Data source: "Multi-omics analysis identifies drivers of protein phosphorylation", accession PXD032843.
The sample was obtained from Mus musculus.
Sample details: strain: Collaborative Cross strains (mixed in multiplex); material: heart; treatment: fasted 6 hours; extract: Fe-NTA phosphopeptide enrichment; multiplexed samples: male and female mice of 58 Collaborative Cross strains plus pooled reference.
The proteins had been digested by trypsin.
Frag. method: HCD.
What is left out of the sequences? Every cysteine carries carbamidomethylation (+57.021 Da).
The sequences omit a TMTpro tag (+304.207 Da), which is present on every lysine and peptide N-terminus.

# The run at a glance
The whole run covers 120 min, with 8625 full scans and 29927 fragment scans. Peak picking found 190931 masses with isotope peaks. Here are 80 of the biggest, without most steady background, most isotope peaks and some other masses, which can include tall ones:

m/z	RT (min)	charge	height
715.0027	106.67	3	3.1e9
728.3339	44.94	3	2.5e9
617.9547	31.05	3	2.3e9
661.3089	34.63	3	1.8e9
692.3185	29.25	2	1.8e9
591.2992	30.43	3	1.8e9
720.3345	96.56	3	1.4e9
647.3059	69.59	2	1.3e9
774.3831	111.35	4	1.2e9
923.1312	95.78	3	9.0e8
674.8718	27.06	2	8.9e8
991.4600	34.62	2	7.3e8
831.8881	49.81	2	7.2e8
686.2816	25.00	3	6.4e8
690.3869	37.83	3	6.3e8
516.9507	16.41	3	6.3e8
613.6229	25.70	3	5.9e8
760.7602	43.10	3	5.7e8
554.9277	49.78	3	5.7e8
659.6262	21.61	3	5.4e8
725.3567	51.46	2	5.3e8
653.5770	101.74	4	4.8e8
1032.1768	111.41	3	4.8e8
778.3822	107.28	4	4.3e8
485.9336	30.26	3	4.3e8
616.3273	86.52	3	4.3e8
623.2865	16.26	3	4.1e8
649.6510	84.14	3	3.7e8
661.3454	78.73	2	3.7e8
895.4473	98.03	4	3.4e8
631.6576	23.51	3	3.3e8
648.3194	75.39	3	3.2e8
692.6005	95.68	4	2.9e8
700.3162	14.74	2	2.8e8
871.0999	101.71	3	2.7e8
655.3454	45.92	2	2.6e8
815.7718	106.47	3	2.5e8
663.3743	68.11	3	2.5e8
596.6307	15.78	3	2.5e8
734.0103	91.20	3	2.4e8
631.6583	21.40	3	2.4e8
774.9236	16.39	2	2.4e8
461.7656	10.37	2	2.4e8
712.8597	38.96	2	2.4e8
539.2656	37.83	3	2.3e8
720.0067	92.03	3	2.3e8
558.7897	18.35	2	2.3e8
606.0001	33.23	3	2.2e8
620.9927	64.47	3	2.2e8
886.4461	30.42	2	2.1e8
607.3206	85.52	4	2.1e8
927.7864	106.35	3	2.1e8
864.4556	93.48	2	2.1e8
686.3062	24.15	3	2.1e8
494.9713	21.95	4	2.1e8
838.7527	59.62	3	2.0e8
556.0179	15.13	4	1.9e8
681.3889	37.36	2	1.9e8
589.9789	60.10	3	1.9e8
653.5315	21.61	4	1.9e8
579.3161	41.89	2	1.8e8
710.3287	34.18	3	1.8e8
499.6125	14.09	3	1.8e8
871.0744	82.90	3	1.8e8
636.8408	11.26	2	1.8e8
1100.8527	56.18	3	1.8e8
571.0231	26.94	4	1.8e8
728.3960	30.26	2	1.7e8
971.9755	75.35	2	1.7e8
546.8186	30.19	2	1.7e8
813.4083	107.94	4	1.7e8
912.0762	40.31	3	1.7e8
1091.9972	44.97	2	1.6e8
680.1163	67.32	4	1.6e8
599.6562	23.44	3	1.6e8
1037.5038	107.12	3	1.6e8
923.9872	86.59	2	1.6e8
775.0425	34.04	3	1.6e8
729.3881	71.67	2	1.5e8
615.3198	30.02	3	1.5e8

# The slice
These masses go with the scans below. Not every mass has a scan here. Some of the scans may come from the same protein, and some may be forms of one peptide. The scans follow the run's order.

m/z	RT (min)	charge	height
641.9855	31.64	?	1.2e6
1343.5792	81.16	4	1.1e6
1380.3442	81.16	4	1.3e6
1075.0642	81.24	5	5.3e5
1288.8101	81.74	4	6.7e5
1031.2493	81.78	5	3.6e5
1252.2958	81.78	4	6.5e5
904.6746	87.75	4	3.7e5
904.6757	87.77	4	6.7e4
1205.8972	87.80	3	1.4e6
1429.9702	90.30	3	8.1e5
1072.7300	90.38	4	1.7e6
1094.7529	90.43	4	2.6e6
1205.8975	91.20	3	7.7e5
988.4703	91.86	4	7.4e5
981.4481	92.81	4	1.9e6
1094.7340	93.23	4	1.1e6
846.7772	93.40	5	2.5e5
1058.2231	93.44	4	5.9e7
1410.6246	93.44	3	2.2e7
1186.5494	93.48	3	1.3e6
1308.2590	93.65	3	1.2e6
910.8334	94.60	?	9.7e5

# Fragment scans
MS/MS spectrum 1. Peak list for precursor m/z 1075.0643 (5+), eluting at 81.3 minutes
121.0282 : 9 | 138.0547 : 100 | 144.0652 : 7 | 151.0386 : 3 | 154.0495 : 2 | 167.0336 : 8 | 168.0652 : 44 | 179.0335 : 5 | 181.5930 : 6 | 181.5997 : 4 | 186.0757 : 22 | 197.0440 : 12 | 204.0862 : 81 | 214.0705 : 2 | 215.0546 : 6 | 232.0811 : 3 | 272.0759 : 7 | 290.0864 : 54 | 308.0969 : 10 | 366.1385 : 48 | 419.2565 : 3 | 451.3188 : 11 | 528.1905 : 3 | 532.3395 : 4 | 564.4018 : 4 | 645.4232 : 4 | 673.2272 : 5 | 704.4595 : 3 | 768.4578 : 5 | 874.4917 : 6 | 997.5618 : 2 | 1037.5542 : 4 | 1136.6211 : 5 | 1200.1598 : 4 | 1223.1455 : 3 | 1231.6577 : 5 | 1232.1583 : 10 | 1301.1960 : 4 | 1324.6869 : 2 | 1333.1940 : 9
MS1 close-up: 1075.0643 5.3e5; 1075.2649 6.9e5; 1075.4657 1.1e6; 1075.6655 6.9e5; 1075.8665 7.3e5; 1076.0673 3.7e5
Interpretation: NLINDYVSN(+2908.98)QTQGM(+15.99)IK
Confidence: 90%
Competing matches: n/a
Fragment annotation: 451.3188 -> y1 +K | 564.4018 -> y2 +I | 768.4578 -> y4 +GM(+15.99) | 997.5618 -> y6 +TQ | 419.2565 -> b1 +N | 532.3395 -> b2 +L | 645.4232 -> b3 +I | 874.4917 -> b5 +ND | 1037.5542 -> b6 +Y | 1136.6211 -> b7 +V | 704.4595 -> y4-CH4SO | 138.0547 -> ox HexNAc fragment | 144.0652 -> ox HexNAc fragment | 168.0652 -> ox HexNAc-2H2O | 186.0757 -> ox HexNAc-H2O | 204.0862 -> ox HexNAc | 290.0864 -> ox NeuGc-H2O | 308.0969 -> ox NeuGc | 366.1385 -> ox HexHexNAc | 528.1905 -> ox Hex2HexNAc | 1231.6577 -> Y0++ | 1333.1940 -> Y1++ | 1232.1583 -> Y0++ isotope

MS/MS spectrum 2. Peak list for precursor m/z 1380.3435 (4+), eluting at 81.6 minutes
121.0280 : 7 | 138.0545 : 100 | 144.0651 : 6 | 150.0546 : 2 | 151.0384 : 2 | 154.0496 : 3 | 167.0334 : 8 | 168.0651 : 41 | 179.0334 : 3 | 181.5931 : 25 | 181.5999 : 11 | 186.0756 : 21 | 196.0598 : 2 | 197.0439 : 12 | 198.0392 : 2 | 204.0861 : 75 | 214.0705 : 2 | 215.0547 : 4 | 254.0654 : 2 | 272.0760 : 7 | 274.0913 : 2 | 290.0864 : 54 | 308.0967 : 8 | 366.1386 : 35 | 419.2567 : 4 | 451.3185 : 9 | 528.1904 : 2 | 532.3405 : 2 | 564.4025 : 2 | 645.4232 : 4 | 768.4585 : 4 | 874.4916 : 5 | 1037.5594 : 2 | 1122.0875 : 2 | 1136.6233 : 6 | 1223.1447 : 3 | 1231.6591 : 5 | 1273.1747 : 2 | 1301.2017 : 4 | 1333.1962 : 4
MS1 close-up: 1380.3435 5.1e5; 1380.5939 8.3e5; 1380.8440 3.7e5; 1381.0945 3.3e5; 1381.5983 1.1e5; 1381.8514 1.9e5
Interpretation: NLINDYVSNQTQGM(+15.99)IK, glycosylated (about 3056 Da of glycan, composition uncertain)
Confidence: 90%
Competing matches: n/a
Fragment annotation: 451.3185 -> y1 +K | 564.4025 -> y2 +I | 768.4585 -> y4 +GM(+15.99) | 419.2567 -> b1 +N | 532.3405 -> b2 +L | 645.4232 -> b3 +I | 874.4916 -> b5 +ND | 1037.5594 -> b6 +Y | 1136.6233 -> b7 +V | 138.0545 -> ox HexNAc fragment | 144.0651 -> ox HexNAc fragment | 168.0651 -> ox HexNAc-2H2O | 186.0756 -> ox HexNAc-H2O | 204.0861 -> ox HexNAc | 274.0913 -> ox NeuAc-H2O | 290.0864 -> ox NeuGc-H2O | 308.0967 -> ox NeuGc | 366.1386 -> ox HexHexNAc | 528.1904 -> ox Hex2HexNAc | 1231.6591 -> Y0++ | 1333.1962 -> Y1++

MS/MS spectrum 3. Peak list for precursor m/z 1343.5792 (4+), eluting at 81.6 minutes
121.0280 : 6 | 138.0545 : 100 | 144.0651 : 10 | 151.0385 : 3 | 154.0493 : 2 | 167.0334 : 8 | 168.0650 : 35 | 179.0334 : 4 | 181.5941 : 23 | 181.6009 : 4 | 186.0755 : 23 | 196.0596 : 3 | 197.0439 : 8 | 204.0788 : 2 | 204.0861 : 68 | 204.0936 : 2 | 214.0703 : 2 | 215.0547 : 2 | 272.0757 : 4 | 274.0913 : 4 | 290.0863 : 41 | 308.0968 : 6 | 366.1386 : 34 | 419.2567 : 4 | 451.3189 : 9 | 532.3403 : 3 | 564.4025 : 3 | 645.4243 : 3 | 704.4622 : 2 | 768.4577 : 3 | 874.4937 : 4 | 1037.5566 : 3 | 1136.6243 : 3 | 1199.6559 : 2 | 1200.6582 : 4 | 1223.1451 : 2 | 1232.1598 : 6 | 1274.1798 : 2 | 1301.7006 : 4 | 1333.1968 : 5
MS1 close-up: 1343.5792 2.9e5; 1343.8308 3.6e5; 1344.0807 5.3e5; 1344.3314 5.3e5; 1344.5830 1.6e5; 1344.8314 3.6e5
Interpretation: unknown

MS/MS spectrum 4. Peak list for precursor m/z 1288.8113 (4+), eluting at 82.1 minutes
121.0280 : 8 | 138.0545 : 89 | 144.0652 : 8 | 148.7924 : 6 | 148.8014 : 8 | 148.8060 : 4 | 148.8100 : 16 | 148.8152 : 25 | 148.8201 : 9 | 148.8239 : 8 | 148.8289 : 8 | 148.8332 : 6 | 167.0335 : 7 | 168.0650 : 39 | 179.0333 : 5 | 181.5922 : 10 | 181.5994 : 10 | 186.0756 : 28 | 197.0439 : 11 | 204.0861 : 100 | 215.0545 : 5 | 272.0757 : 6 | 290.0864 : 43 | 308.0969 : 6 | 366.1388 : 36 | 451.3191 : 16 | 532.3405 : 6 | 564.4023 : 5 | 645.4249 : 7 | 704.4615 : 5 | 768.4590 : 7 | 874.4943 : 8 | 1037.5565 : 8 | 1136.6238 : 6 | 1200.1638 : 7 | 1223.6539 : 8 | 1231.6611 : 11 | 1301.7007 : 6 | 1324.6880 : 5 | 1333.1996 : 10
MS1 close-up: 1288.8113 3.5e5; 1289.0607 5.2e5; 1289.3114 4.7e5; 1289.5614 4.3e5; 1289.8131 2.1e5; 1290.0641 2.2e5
Interpretation: NLINDYVSNQTQGM(+15.99)IK carrying about 2690 Da of N-glycan of unsettled composition
Confidence: 90%
Competing matches: n/a
Fragment annotation: 451.3191 -> y1 +K | 564.4023 -> y2 +I | 768.4590 -> y4 +GM(+15.99) | 532.3405 -> b2 +NL | 645.4249 -> b3 +I | 874.4943 -> b5 +ND | 1037.5565 -> b6 +Y | 1136.6238 -> b7 +V | 1223.6539 -> b8 +S | 704.4615 -> y4-CH4SO | 138.0545 -> ox HexNAc fragment | 144.0652 -> ox HexNAc fragment | 168.0650 -> ox HexNAc-2H2O | 186.0756 -> ox HexNAc-H2O | 204.0861 -> ox HexNAc | 290.0864 -> ox NeuGc-H2O | 308.0969 -> ox NeuGc | 366.1388 -> ox HexHexNAc | 1231.6611 -> Y0++ | 1333.1996 -> Y1++

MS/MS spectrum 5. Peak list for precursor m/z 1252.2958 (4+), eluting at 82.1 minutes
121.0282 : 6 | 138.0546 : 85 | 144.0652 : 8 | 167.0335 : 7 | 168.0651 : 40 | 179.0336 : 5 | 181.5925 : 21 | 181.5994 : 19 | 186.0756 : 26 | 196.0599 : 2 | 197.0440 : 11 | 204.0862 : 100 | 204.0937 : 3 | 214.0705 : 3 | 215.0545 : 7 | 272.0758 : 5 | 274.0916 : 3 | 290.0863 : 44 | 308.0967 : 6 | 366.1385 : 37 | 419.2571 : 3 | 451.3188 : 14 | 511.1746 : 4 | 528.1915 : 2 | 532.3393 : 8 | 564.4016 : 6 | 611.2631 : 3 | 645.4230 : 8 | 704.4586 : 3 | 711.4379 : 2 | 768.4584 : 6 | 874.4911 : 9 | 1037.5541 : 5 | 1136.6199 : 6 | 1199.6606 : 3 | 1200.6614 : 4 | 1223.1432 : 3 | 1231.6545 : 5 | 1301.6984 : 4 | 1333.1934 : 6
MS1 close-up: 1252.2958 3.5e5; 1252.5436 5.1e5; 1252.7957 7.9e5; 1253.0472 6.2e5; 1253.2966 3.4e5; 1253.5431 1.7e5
Interpretation: NLINDYVSN(+2543.85)QTQGM(+15.99)IK
Confidence: 90%
Competing matches: n/a
Fragment annotation: 451.3188 -> y1 +K | 564.4016 -> y2 +I | 711.4379 -> y3 +M(+15.99) | 768.4584 -> y4 +G | 419.2571 -> b1 +N | 532.3393 -> b2 +L | 645.4230 -> b3 +I | 874.4911 -> b5 +ND | 1037.5541 -> b6 +Y | 1136.6199 -> b7 +V | 704.4586 -> y4-CH4SO | 138.0546 -> ox HexNAc fragment | 144.0652 -> ox HexNAc fragment | 168.0651 -> ox HexNAc-2H2O | 186.0756 -> ox HexNAc-H2O | 204.0862 -> ox HexNAc | 290.0863 -> ox NeuGc-H2O | 308.0967 -> ox NeuGc | 366.1385 -> ox HexHexNAc | 528.1915 -> ox Hex2HexNAc | 1231.6545 -> Y0++ | 1333.1934 -> Y1++

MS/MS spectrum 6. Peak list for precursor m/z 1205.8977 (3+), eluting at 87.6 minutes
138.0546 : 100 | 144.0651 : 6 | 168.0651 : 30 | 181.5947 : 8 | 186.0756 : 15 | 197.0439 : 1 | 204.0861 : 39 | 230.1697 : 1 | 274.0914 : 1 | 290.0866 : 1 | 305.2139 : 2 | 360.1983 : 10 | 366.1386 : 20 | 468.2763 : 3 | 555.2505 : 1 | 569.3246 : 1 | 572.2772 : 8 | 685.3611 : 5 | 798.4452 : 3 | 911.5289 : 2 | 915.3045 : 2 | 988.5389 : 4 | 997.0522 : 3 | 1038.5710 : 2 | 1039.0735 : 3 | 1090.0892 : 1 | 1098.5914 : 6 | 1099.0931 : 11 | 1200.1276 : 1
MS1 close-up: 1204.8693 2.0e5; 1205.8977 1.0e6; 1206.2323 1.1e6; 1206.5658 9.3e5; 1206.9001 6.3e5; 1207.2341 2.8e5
Interpretation: YTGN(+1622.58)ASALLILPDQGR
Confidence: 90%
Competing matches: n/a
Fragment annotation: 360.1983 -> y3 +QGR | 572.2772 -> y5 +PD | 685.3611 -> y6 +L | 798.4452 -> y7 +I | 911.5289 -> y8 +L | 468.2763 -> b1 +Y | 569.3246 -> b2 +T | 555.2505 -> y5-NH3 | 138.0546 -> ox HexNAc fragment | 144.0651 -> ox HexNAc fragment | 168.0651 -> ox HexNAc-2H2O | 186.0756 -> ox HexNAc-H2O | 204.0861 -> ox HexNAc | 366.1386 -> ox HexHexNAc | 997.0522 -> Y0++ | 1098.5914 -> Y1++ | 1200.1276 -> Y2++ | 305.2139 -> intact tag | 1099.0931 -> Y1++ isotope

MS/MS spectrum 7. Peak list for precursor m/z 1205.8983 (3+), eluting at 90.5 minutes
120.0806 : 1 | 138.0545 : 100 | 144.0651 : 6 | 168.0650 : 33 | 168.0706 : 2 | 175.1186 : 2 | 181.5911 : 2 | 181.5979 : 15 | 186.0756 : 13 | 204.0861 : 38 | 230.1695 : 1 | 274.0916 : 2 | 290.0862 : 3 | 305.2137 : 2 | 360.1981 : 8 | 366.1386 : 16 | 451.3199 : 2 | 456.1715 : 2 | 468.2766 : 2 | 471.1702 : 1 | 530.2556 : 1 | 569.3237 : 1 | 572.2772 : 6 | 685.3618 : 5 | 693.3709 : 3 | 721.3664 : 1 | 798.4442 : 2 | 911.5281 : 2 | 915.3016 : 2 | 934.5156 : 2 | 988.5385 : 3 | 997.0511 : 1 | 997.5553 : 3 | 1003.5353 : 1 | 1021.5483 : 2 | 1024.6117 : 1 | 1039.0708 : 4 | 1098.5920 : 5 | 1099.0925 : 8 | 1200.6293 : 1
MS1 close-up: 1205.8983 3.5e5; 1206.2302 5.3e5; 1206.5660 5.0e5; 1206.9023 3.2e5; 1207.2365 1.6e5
Interpretation: YTGN(+1622.58)ASALLILPDQGR
Confidence: 90%
Competing matches: n/a
Fragment annotation: 175.1186 -> y1 +R | 360.1981 -> y3 +QG | 572.2772 -> y5 +PD | 685.3618 -> y6 +L | 798.4442 -> y7 +I | 911.5281 -> y8 +L | 1024.6117 -> y9 +L | 468.2766 -> b1 +Y | 569.3237 -> b2 +T | 138.0545 -> ox HexNAc fragment | 144.0651 -> ox HexNAc fragment | 168.0650 -> ox HexNAc-2H2O | 186.0756 -> ox HexNAc-H2O | 204.0861 -> ox HexNAc | 366.1386 -> ox HexHexNAc | 997.0511 -> Y0++ | 1098.5920 -> Y1++ | 305.2137 -> intact tag | 997.5553 -> Y0++ isotope | 1099.0925 -> Y1++ isotope

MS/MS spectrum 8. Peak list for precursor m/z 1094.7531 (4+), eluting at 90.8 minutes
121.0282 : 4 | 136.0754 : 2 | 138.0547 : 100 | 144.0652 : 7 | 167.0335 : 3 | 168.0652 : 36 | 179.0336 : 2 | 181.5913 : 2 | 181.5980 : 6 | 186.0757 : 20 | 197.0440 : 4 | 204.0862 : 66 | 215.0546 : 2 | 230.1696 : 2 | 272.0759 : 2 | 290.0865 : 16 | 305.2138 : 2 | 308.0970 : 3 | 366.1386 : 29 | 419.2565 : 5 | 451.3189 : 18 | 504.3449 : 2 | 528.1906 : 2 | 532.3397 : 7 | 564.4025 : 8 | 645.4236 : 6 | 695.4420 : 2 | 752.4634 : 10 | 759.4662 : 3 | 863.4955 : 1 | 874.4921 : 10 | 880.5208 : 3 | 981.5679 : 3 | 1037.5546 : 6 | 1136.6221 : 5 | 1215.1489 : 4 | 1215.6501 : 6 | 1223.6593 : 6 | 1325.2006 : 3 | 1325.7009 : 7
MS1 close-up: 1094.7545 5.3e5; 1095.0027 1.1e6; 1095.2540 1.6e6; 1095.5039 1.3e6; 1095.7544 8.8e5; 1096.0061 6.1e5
Interpretation: not identified

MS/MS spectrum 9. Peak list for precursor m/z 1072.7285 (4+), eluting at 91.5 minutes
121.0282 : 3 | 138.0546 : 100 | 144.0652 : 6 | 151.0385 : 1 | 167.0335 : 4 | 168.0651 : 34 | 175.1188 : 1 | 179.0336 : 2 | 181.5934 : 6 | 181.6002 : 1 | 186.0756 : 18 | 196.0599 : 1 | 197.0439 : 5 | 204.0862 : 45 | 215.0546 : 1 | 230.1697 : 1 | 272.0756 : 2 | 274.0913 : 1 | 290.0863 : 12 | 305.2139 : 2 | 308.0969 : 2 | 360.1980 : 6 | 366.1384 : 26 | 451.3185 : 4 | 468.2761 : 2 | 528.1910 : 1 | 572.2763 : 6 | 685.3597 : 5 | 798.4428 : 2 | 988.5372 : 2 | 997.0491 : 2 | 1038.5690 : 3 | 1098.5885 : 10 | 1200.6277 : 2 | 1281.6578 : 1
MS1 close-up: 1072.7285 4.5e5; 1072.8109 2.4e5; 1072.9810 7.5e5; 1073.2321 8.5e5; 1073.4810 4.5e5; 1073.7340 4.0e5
Interpretation: YTGN(+2294.80)ASALLILPDQGR
Confidence: 90%
Competing matches: n/a
Fragment annotation: 175.1188 -> y1 +R | 360.1980 -> y3 +QG | 572.2763 -> y5 +PD | 685.3597 -> y6 +L | 798.4428 -> y7 +I | 468.2761 -> b1 +Y | 138.0546 -> ox HexNAc fragment | 144.0652 -> ox HexNAc fragment | 168.0651 -> ox HexNAc-2H2O | 186.0756 -> ox HexNAc-H2O | 204.0862 -> ox HexNAc | 290.0863 -> ox NeuGc-H2O | 308.0969 -> ox NeuGc | 366.1384 -> ox HexHexNAc | 528.1910 -> ox Hex2HexNAc | 997.0491 -> Y0++ | 1098.5885 -> Y1++ | 305.2139 -> intact tag

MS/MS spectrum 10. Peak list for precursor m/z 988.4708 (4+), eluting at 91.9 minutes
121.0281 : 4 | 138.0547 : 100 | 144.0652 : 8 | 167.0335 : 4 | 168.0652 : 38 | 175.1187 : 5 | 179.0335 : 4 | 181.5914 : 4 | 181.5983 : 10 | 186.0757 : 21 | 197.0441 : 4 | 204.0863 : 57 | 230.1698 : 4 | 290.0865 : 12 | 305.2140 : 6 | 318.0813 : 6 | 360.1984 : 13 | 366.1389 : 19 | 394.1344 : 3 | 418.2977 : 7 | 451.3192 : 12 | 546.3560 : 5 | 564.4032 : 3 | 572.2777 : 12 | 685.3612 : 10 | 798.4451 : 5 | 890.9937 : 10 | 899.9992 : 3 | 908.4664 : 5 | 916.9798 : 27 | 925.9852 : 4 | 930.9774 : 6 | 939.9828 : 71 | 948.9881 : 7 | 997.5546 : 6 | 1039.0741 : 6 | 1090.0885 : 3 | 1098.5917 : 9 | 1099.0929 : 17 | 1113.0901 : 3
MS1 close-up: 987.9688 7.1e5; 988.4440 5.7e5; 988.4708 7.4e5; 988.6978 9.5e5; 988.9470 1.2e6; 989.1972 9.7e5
Interpretation: YTGNASALLILPDQGR carrying about 1956 Da of N-glycan of unsettled composition, taking the precursor as the M+2 isotope peak
Confidence: 90%
Competing matches: n/a
Fragment annotation: 175.1187 -> y1 +R | 360.1984 -> y3 +QG | 572.2777 -> y5 +PD | 685.3612 -> y6 +L | 798.4451 -> y7 +I | 138.0547 -> ox HexNAc fragment | 144.0652 -> ox HexNAc fragment | 168.0652 -> ox HexNAc-2H2O | 186.0757 -> ox HexNAc-H2O | 204.0863 -> ox HexNAc | 366.1389 -> ox HexHexNAc | 908.4664 -> Y4+++ | 1098.5917 -> Y1++ | 305.2140 -> intact tag | 1099.0929 -> Y1++ isotope

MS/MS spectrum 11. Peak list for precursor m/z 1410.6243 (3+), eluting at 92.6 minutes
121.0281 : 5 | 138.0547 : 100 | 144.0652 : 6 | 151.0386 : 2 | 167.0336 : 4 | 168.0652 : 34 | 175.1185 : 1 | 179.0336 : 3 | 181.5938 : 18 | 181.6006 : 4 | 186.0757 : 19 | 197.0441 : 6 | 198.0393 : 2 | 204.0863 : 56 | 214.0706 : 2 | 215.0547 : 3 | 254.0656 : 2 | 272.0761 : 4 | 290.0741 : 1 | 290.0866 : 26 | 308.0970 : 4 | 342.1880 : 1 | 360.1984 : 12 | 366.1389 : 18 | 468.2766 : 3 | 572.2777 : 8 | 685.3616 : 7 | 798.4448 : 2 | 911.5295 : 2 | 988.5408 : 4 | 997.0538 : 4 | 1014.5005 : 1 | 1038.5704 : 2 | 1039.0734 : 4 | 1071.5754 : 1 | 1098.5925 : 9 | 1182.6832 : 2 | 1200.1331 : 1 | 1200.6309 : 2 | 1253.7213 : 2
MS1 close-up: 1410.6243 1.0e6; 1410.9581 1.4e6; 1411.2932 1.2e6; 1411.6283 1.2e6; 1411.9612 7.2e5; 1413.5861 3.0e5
Interpretation: YTGN(+2236.76)ASALLILPDQGR
Confidence: 90%
Competing matches: n/a
Fragment annotation: 175.1185 -> y1 +R | 360.1984 -> y3 +QG | 572.2777 -> y5 +PD | 685.3616 -> y6 +L | 798.4448 -> y7 +I | 911.5295 -> y8 +L | 1182.6832 -> y11 +SAL | 1253.7213 -> y12 +A | 468.2766 -> b1 +Y | 342.1880 -> y3-H2O | 138.0547 -> ox HexNAc fragment | 144.0652 -> ox HexNAc fragment | 168.0652 -> ox HexNAc-2H2O | 186.0757 -> ox HexNAc-H2O | 204.0863 -> ox HexNAc | 290.0866 -> ox NeuGc-H2O | 308.0970 -> ox NeuGc | 366.1389 -> ox HexHexNAc | 997.0538 -> Y0++ | 1098.5925 -> Y1++ | 1200.1331 -> Y2++ | 1200.6309 -> Y2++ isotope

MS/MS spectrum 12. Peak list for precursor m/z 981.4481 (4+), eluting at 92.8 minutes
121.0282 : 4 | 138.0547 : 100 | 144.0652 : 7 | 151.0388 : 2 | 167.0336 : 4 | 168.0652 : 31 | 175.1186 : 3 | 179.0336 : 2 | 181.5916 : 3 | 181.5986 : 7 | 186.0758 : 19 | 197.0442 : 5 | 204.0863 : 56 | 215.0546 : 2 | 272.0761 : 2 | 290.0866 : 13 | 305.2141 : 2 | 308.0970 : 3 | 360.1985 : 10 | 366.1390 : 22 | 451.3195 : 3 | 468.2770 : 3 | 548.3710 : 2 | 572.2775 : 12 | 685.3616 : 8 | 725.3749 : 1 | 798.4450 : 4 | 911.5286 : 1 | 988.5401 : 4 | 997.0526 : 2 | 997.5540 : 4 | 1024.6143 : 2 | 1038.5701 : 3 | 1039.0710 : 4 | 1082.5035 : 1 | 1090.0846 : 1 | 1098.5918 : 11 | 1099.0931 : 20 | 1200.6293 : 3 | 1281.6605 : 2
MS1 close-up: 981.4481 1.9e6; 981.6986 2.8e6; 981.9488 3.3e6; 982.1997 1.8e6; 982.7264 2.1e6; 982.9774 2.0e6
Interpretation: YTGN(+1929.67)ASALLILPDQGR
Confidence: 90%
Competing matches: n/a
Fragment annotation: 175.1186 -> y1 +R | 360.1985 -> y3 +QG | 572.2775 -> y5 +PD | 685.3616 -> y6 +L | 798.4450 -> y7 +I | 911.5286 -> y8 +L | 1024.6143 -> y9 +L | 468.2770 -> b1 +Y | 138.0547 -> ox HexNAc fragment | 144.0652 -> ox HexNAc fragment | 168.0652 -> ox HexNAc-2H2O | 186.0758 -> ox HexNAc-H2O | 204.0863 -> ox HexNAc | 290.0866 -> ox NeuGc-H2O | 308.0970 -> ox NeuGc | 366.1390 -> ox HexHexNAc | 997.0526 -> Y0++ | 1098.5918 -> Y1++ | 305.2141 -> intact tag | 997.5540 -> Y0++ isotope | 1099.0931 -> Y1++ isotope

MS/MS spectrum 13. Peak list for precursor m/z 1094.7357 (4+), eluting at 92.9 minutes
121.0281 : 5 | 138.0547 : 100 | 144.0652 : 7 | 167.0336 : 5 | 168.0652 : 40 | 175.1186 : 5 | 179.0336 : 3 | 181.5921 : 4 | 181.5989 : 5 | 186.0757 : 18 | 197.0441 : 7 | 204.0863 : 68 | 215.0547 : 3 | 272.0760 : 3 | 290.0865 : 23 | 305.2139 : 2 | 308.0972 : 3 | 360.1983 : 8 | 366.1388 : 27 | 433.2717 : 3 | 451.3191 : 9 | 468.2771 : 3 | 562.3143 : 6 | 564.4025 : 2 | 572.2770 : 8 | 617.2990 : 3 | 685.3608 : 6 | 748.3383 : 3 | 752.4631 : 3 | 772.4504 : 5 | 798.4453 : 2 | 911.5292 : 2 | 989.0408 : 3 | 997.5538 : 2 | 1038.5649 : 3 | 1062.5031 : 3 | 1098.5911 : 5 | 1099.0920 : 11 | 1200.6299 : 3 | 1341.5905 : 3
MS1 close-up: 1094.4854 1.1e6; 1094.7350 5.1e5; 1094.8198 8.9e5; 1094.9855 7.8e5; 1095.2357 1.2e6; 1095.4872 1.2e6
Interpretation: unidentified

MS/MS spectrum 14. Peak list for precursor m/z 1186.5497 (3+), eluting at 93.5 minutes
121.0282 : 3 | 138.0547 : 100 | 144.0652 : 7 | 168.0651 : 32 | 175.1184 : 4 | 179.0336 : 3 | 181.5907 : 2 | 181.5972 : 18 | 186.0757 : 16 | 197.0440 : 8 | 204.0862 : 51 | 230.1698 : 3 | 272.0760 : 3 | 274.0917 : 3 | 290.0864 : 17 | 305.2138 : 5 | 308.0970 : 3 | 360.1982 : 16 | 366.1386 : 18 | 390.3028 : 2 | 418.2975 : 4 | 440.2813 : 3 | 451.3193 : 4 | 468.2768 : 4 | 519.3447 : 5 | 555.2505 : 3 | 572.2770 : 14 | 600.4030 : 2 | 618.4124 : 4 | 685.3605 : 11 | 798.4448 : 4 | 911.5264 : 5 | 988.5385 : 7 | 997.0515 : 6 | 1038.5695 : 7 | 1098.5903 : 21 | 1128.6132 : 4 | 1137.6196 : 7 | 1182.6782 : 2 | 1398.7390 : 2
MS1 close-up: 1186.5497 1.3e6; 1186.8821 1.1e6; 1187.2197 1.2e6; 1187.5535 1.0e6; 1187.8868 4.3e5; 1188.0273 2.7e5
Interpretation: YTGN(+1564.54)ASALLILPDQGR
Confidence: 90%
Competing matches: n/a
Fragment annotation: 175.1184 -> y1 +R | 360.1982 -> y3 +QG | 572.2770 -> y5 +PD | 685.3605 -> y6 +L | 798.4448 -> y7 +I | 911.5264 -> y8 +L | 1182.6782 -> y11 +SAL | 468.2768 -> b1 +Y | 555.2505 -> y5-NH3 | 440.2813 -> a1 | 138.0547 -> ox HexNAc fragment | 144.0652 -> ox HexNAc fragment | 168.0651 -> ox HexNAc-2H2O | 186.0757 -> ox HexNAc-H2O | 204.0862 -> ox HexNAc | 290.0864 -> ox NeuGc-H2O | 308.0970 -> ox NeuGc | 366.1386 -> ox HexHexNAc | 997.0515 -> Y0++ | 1098.5903 -> Y1++ | 305.2138 -> intact tag

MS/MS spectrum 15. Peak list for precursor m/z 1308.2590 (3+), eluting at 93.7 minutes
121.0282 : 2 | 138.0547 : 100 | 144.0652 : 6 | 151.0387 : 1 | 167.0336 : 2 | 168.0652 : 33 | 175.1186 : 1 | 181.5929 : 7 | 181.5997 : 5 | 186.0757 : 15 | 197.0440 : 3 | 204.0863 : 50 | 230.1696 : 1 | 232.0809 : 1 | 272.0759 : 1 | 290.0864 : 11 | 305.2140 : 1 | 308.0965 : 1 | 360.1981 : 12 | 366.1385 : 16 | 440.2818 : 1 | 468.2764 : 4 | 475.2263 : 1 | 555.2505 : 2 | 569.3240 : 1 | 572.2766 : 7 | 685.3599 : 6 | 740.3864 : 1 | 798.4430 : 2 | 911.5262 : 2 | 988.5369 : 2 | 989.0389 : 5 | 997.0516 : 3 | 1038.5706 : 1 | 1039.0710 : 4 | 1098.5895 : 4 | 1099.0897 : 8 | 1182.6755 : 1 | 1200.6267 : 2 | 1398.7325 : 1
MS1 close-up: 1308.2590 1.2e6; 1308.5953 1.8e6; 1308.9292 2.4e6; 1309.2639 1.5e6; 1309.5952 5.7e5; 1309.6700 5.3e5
Interpretation: YTGN(+1929.67)ASALLILPDQGR
Confidence: 90%
Competing matches: n/a
Fragment annotation: 175.1186 -> y1 +R | 360.1981 -> y3 +QG | 475.2263 -> y4 +D | 572.2766 -> y5 +P | 685.3599 -> y6 +L | 798.4430 -> y7 +I | 911.5262 -> y8 +L | 1182.6755 -> y11 +SAL | 468.2764 -> b1 +Y | 569.3240 -> b2 +T | 740.3864 -> b4 +GN | 555.2505 -> y5-NH3 | 440.2818 -> a1 | 138.0547 -> ox HexNAc fragment | 144.0652 -> ox HexNAc fragment | 168.0652 -> ox HexNAc-2H2O | 186.0757 -> ox HexNAc-H2O | 204.0863 -> ox HexNAc | 290.0864 -> ox NeuGc-H2O | 308.0965 -> ox NeuGc | 366.1385 -> ox HexHexNAc | 997.0516 -> Y0++ | 1098.5895 -> Y1++ | 305.2140 -> intact tag | 1099.0897 -> Y1++ isotope

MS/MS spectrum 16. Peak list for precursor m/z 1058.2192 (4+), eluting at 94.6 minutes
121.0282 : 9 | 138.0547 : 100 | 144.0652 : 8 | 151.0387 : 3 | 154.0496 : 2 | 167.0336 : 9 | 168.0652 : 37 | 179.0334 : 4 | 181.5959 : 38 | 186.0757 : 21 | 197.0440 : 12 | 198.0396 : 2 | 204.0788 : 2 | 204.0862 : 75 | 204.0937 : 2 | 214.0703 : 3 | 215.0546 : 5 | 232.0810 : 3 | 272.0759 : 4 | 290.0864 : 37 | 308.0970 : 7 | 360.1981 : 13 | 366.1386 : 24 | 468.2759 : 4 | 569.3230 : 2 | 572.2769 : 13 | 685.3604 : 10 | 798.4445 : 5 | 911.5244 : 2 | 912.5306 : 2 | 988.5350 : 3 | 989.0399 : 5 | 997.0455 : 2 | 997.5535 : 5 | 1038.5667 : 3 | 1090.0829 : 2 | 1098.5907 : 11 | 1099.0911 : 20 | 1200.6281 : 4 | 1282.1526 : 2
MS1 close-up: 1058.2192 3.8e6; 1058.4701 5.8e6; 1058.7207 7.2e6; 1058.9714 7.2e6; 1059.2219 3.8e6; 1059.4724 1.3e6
Interpretation: YTGN(+2236.76)ASALLILPDQGR
Confidence: 90%
Competing matches: n/a
Fragment annotation: 360.1981 -> y3 +QGR | 572.2769 -> y5 +PD | 685.3604 -> y6 +L | 798.4445 -> y7 +I | 911.5244 -> y8 +L | 468.2759 -> b1 +Y | 569.3230 -> b2 +T | 138.0547 -> ox HexNAc fragment | 144.0652 -> ox HexNAc fragment | 168.0652 -> ox HexNAc-2H2O | 186.0757 -> ox HexNAc-H2O | 204.0862 -> ox HexNAc | 290.0864 -> ox NeuGc-H2O | 308.0970 -> ox NeuGc | 366.1386 -> ox HexHexNAc | 997.0455 -> Y0++ | 1098.5907 -> Y1++ | 912.5306 -> y8 isotope | 997.5535 -> Y0++ isotope | 1099.0911 -> Y1++ isotope

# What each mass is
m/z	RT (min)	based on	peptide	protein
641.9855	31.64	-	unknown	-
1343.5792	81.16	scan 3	unknown	-
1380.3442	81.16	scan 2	NLINDYVSNQTQGM(+15.99)IK with an N-glycan of about 3056 Da, composition not settled	Serpina3k
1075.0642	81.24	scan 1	NLINDYVSN(+2908.98)QTQGM(+15.99)IK	Serpina3k
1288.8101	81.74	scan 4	NLINDYVSNQTQGM(+15.99)IK plus an N-glycan near 2690 Da; its composition is open	Serpina3k
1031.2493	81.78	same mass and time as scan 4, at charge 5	NLINDYVSNQTQGM(+15.99)IK carrying about 2690 Da of N-glycan of unsettled composition	Serpina3k
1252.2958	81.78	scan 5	NLINDYVSN(+2543.85)QTQGM(+15.99)IK	Serpina3k
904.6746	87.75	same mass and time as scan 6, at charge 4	YTGN(+1622.58)ASALLILPDQGR	Serpina3k
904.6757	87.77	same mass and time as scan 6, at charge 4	YTGN(+1622.58)ASALLILPDQGR	Serpina3k
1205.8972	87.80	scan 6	YTGN(+1622.58)ASALLILPDQGR	Serpina3k
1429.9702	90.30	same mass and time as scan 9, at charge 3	YTGN(+2294.80)ASALLILPDQGR	Serpina3k
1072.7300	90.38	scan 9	YTGN(+2294.80)ASALLILPDQGR	Serpina3k
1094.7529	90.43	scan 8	unknown	-
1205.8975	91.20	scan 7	YTGN(+1622.58)ASALLILPDQGR	Serpina3k
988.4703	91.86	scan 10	YTGNASALLILPDQGR plus an N-glycan near 1956 Da; its composition is open, taking the precursor as the M+2 isotope peak	Serpina3k
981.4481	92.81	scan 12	YTGN(+1929.67)ASALLILPDQGR	Serpina3k
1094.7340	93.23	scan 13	unknown	-
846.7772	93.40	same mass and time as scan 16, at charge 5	YTGN(+2236.76)ASALLILPDQGR	Serpina3k
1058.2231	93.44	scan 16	YTGN(+2236.76)ASALLILPDQGR	Serpina3k
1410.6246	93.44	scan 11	YTGN(+2236.76)ASALLILPDQGR	Serpina3k
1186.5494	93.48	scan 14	YTGN(+1564.54)ASALLILPDQGR	Serpina3k
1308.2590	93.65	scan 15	YTGN(+1929.67)ASALLILPDQGR	Serpina3k
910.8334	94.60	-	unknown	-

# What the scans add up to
- Scans 1, 2, 4, 5, 6, 7, 9, 10, 11, 12, 14, 15 and 16: 2 peptides of Serine protease inhibitor A3K (Serpina3k, P07759). These scans cover residues 177-192 and 267-282 of its 418 residues.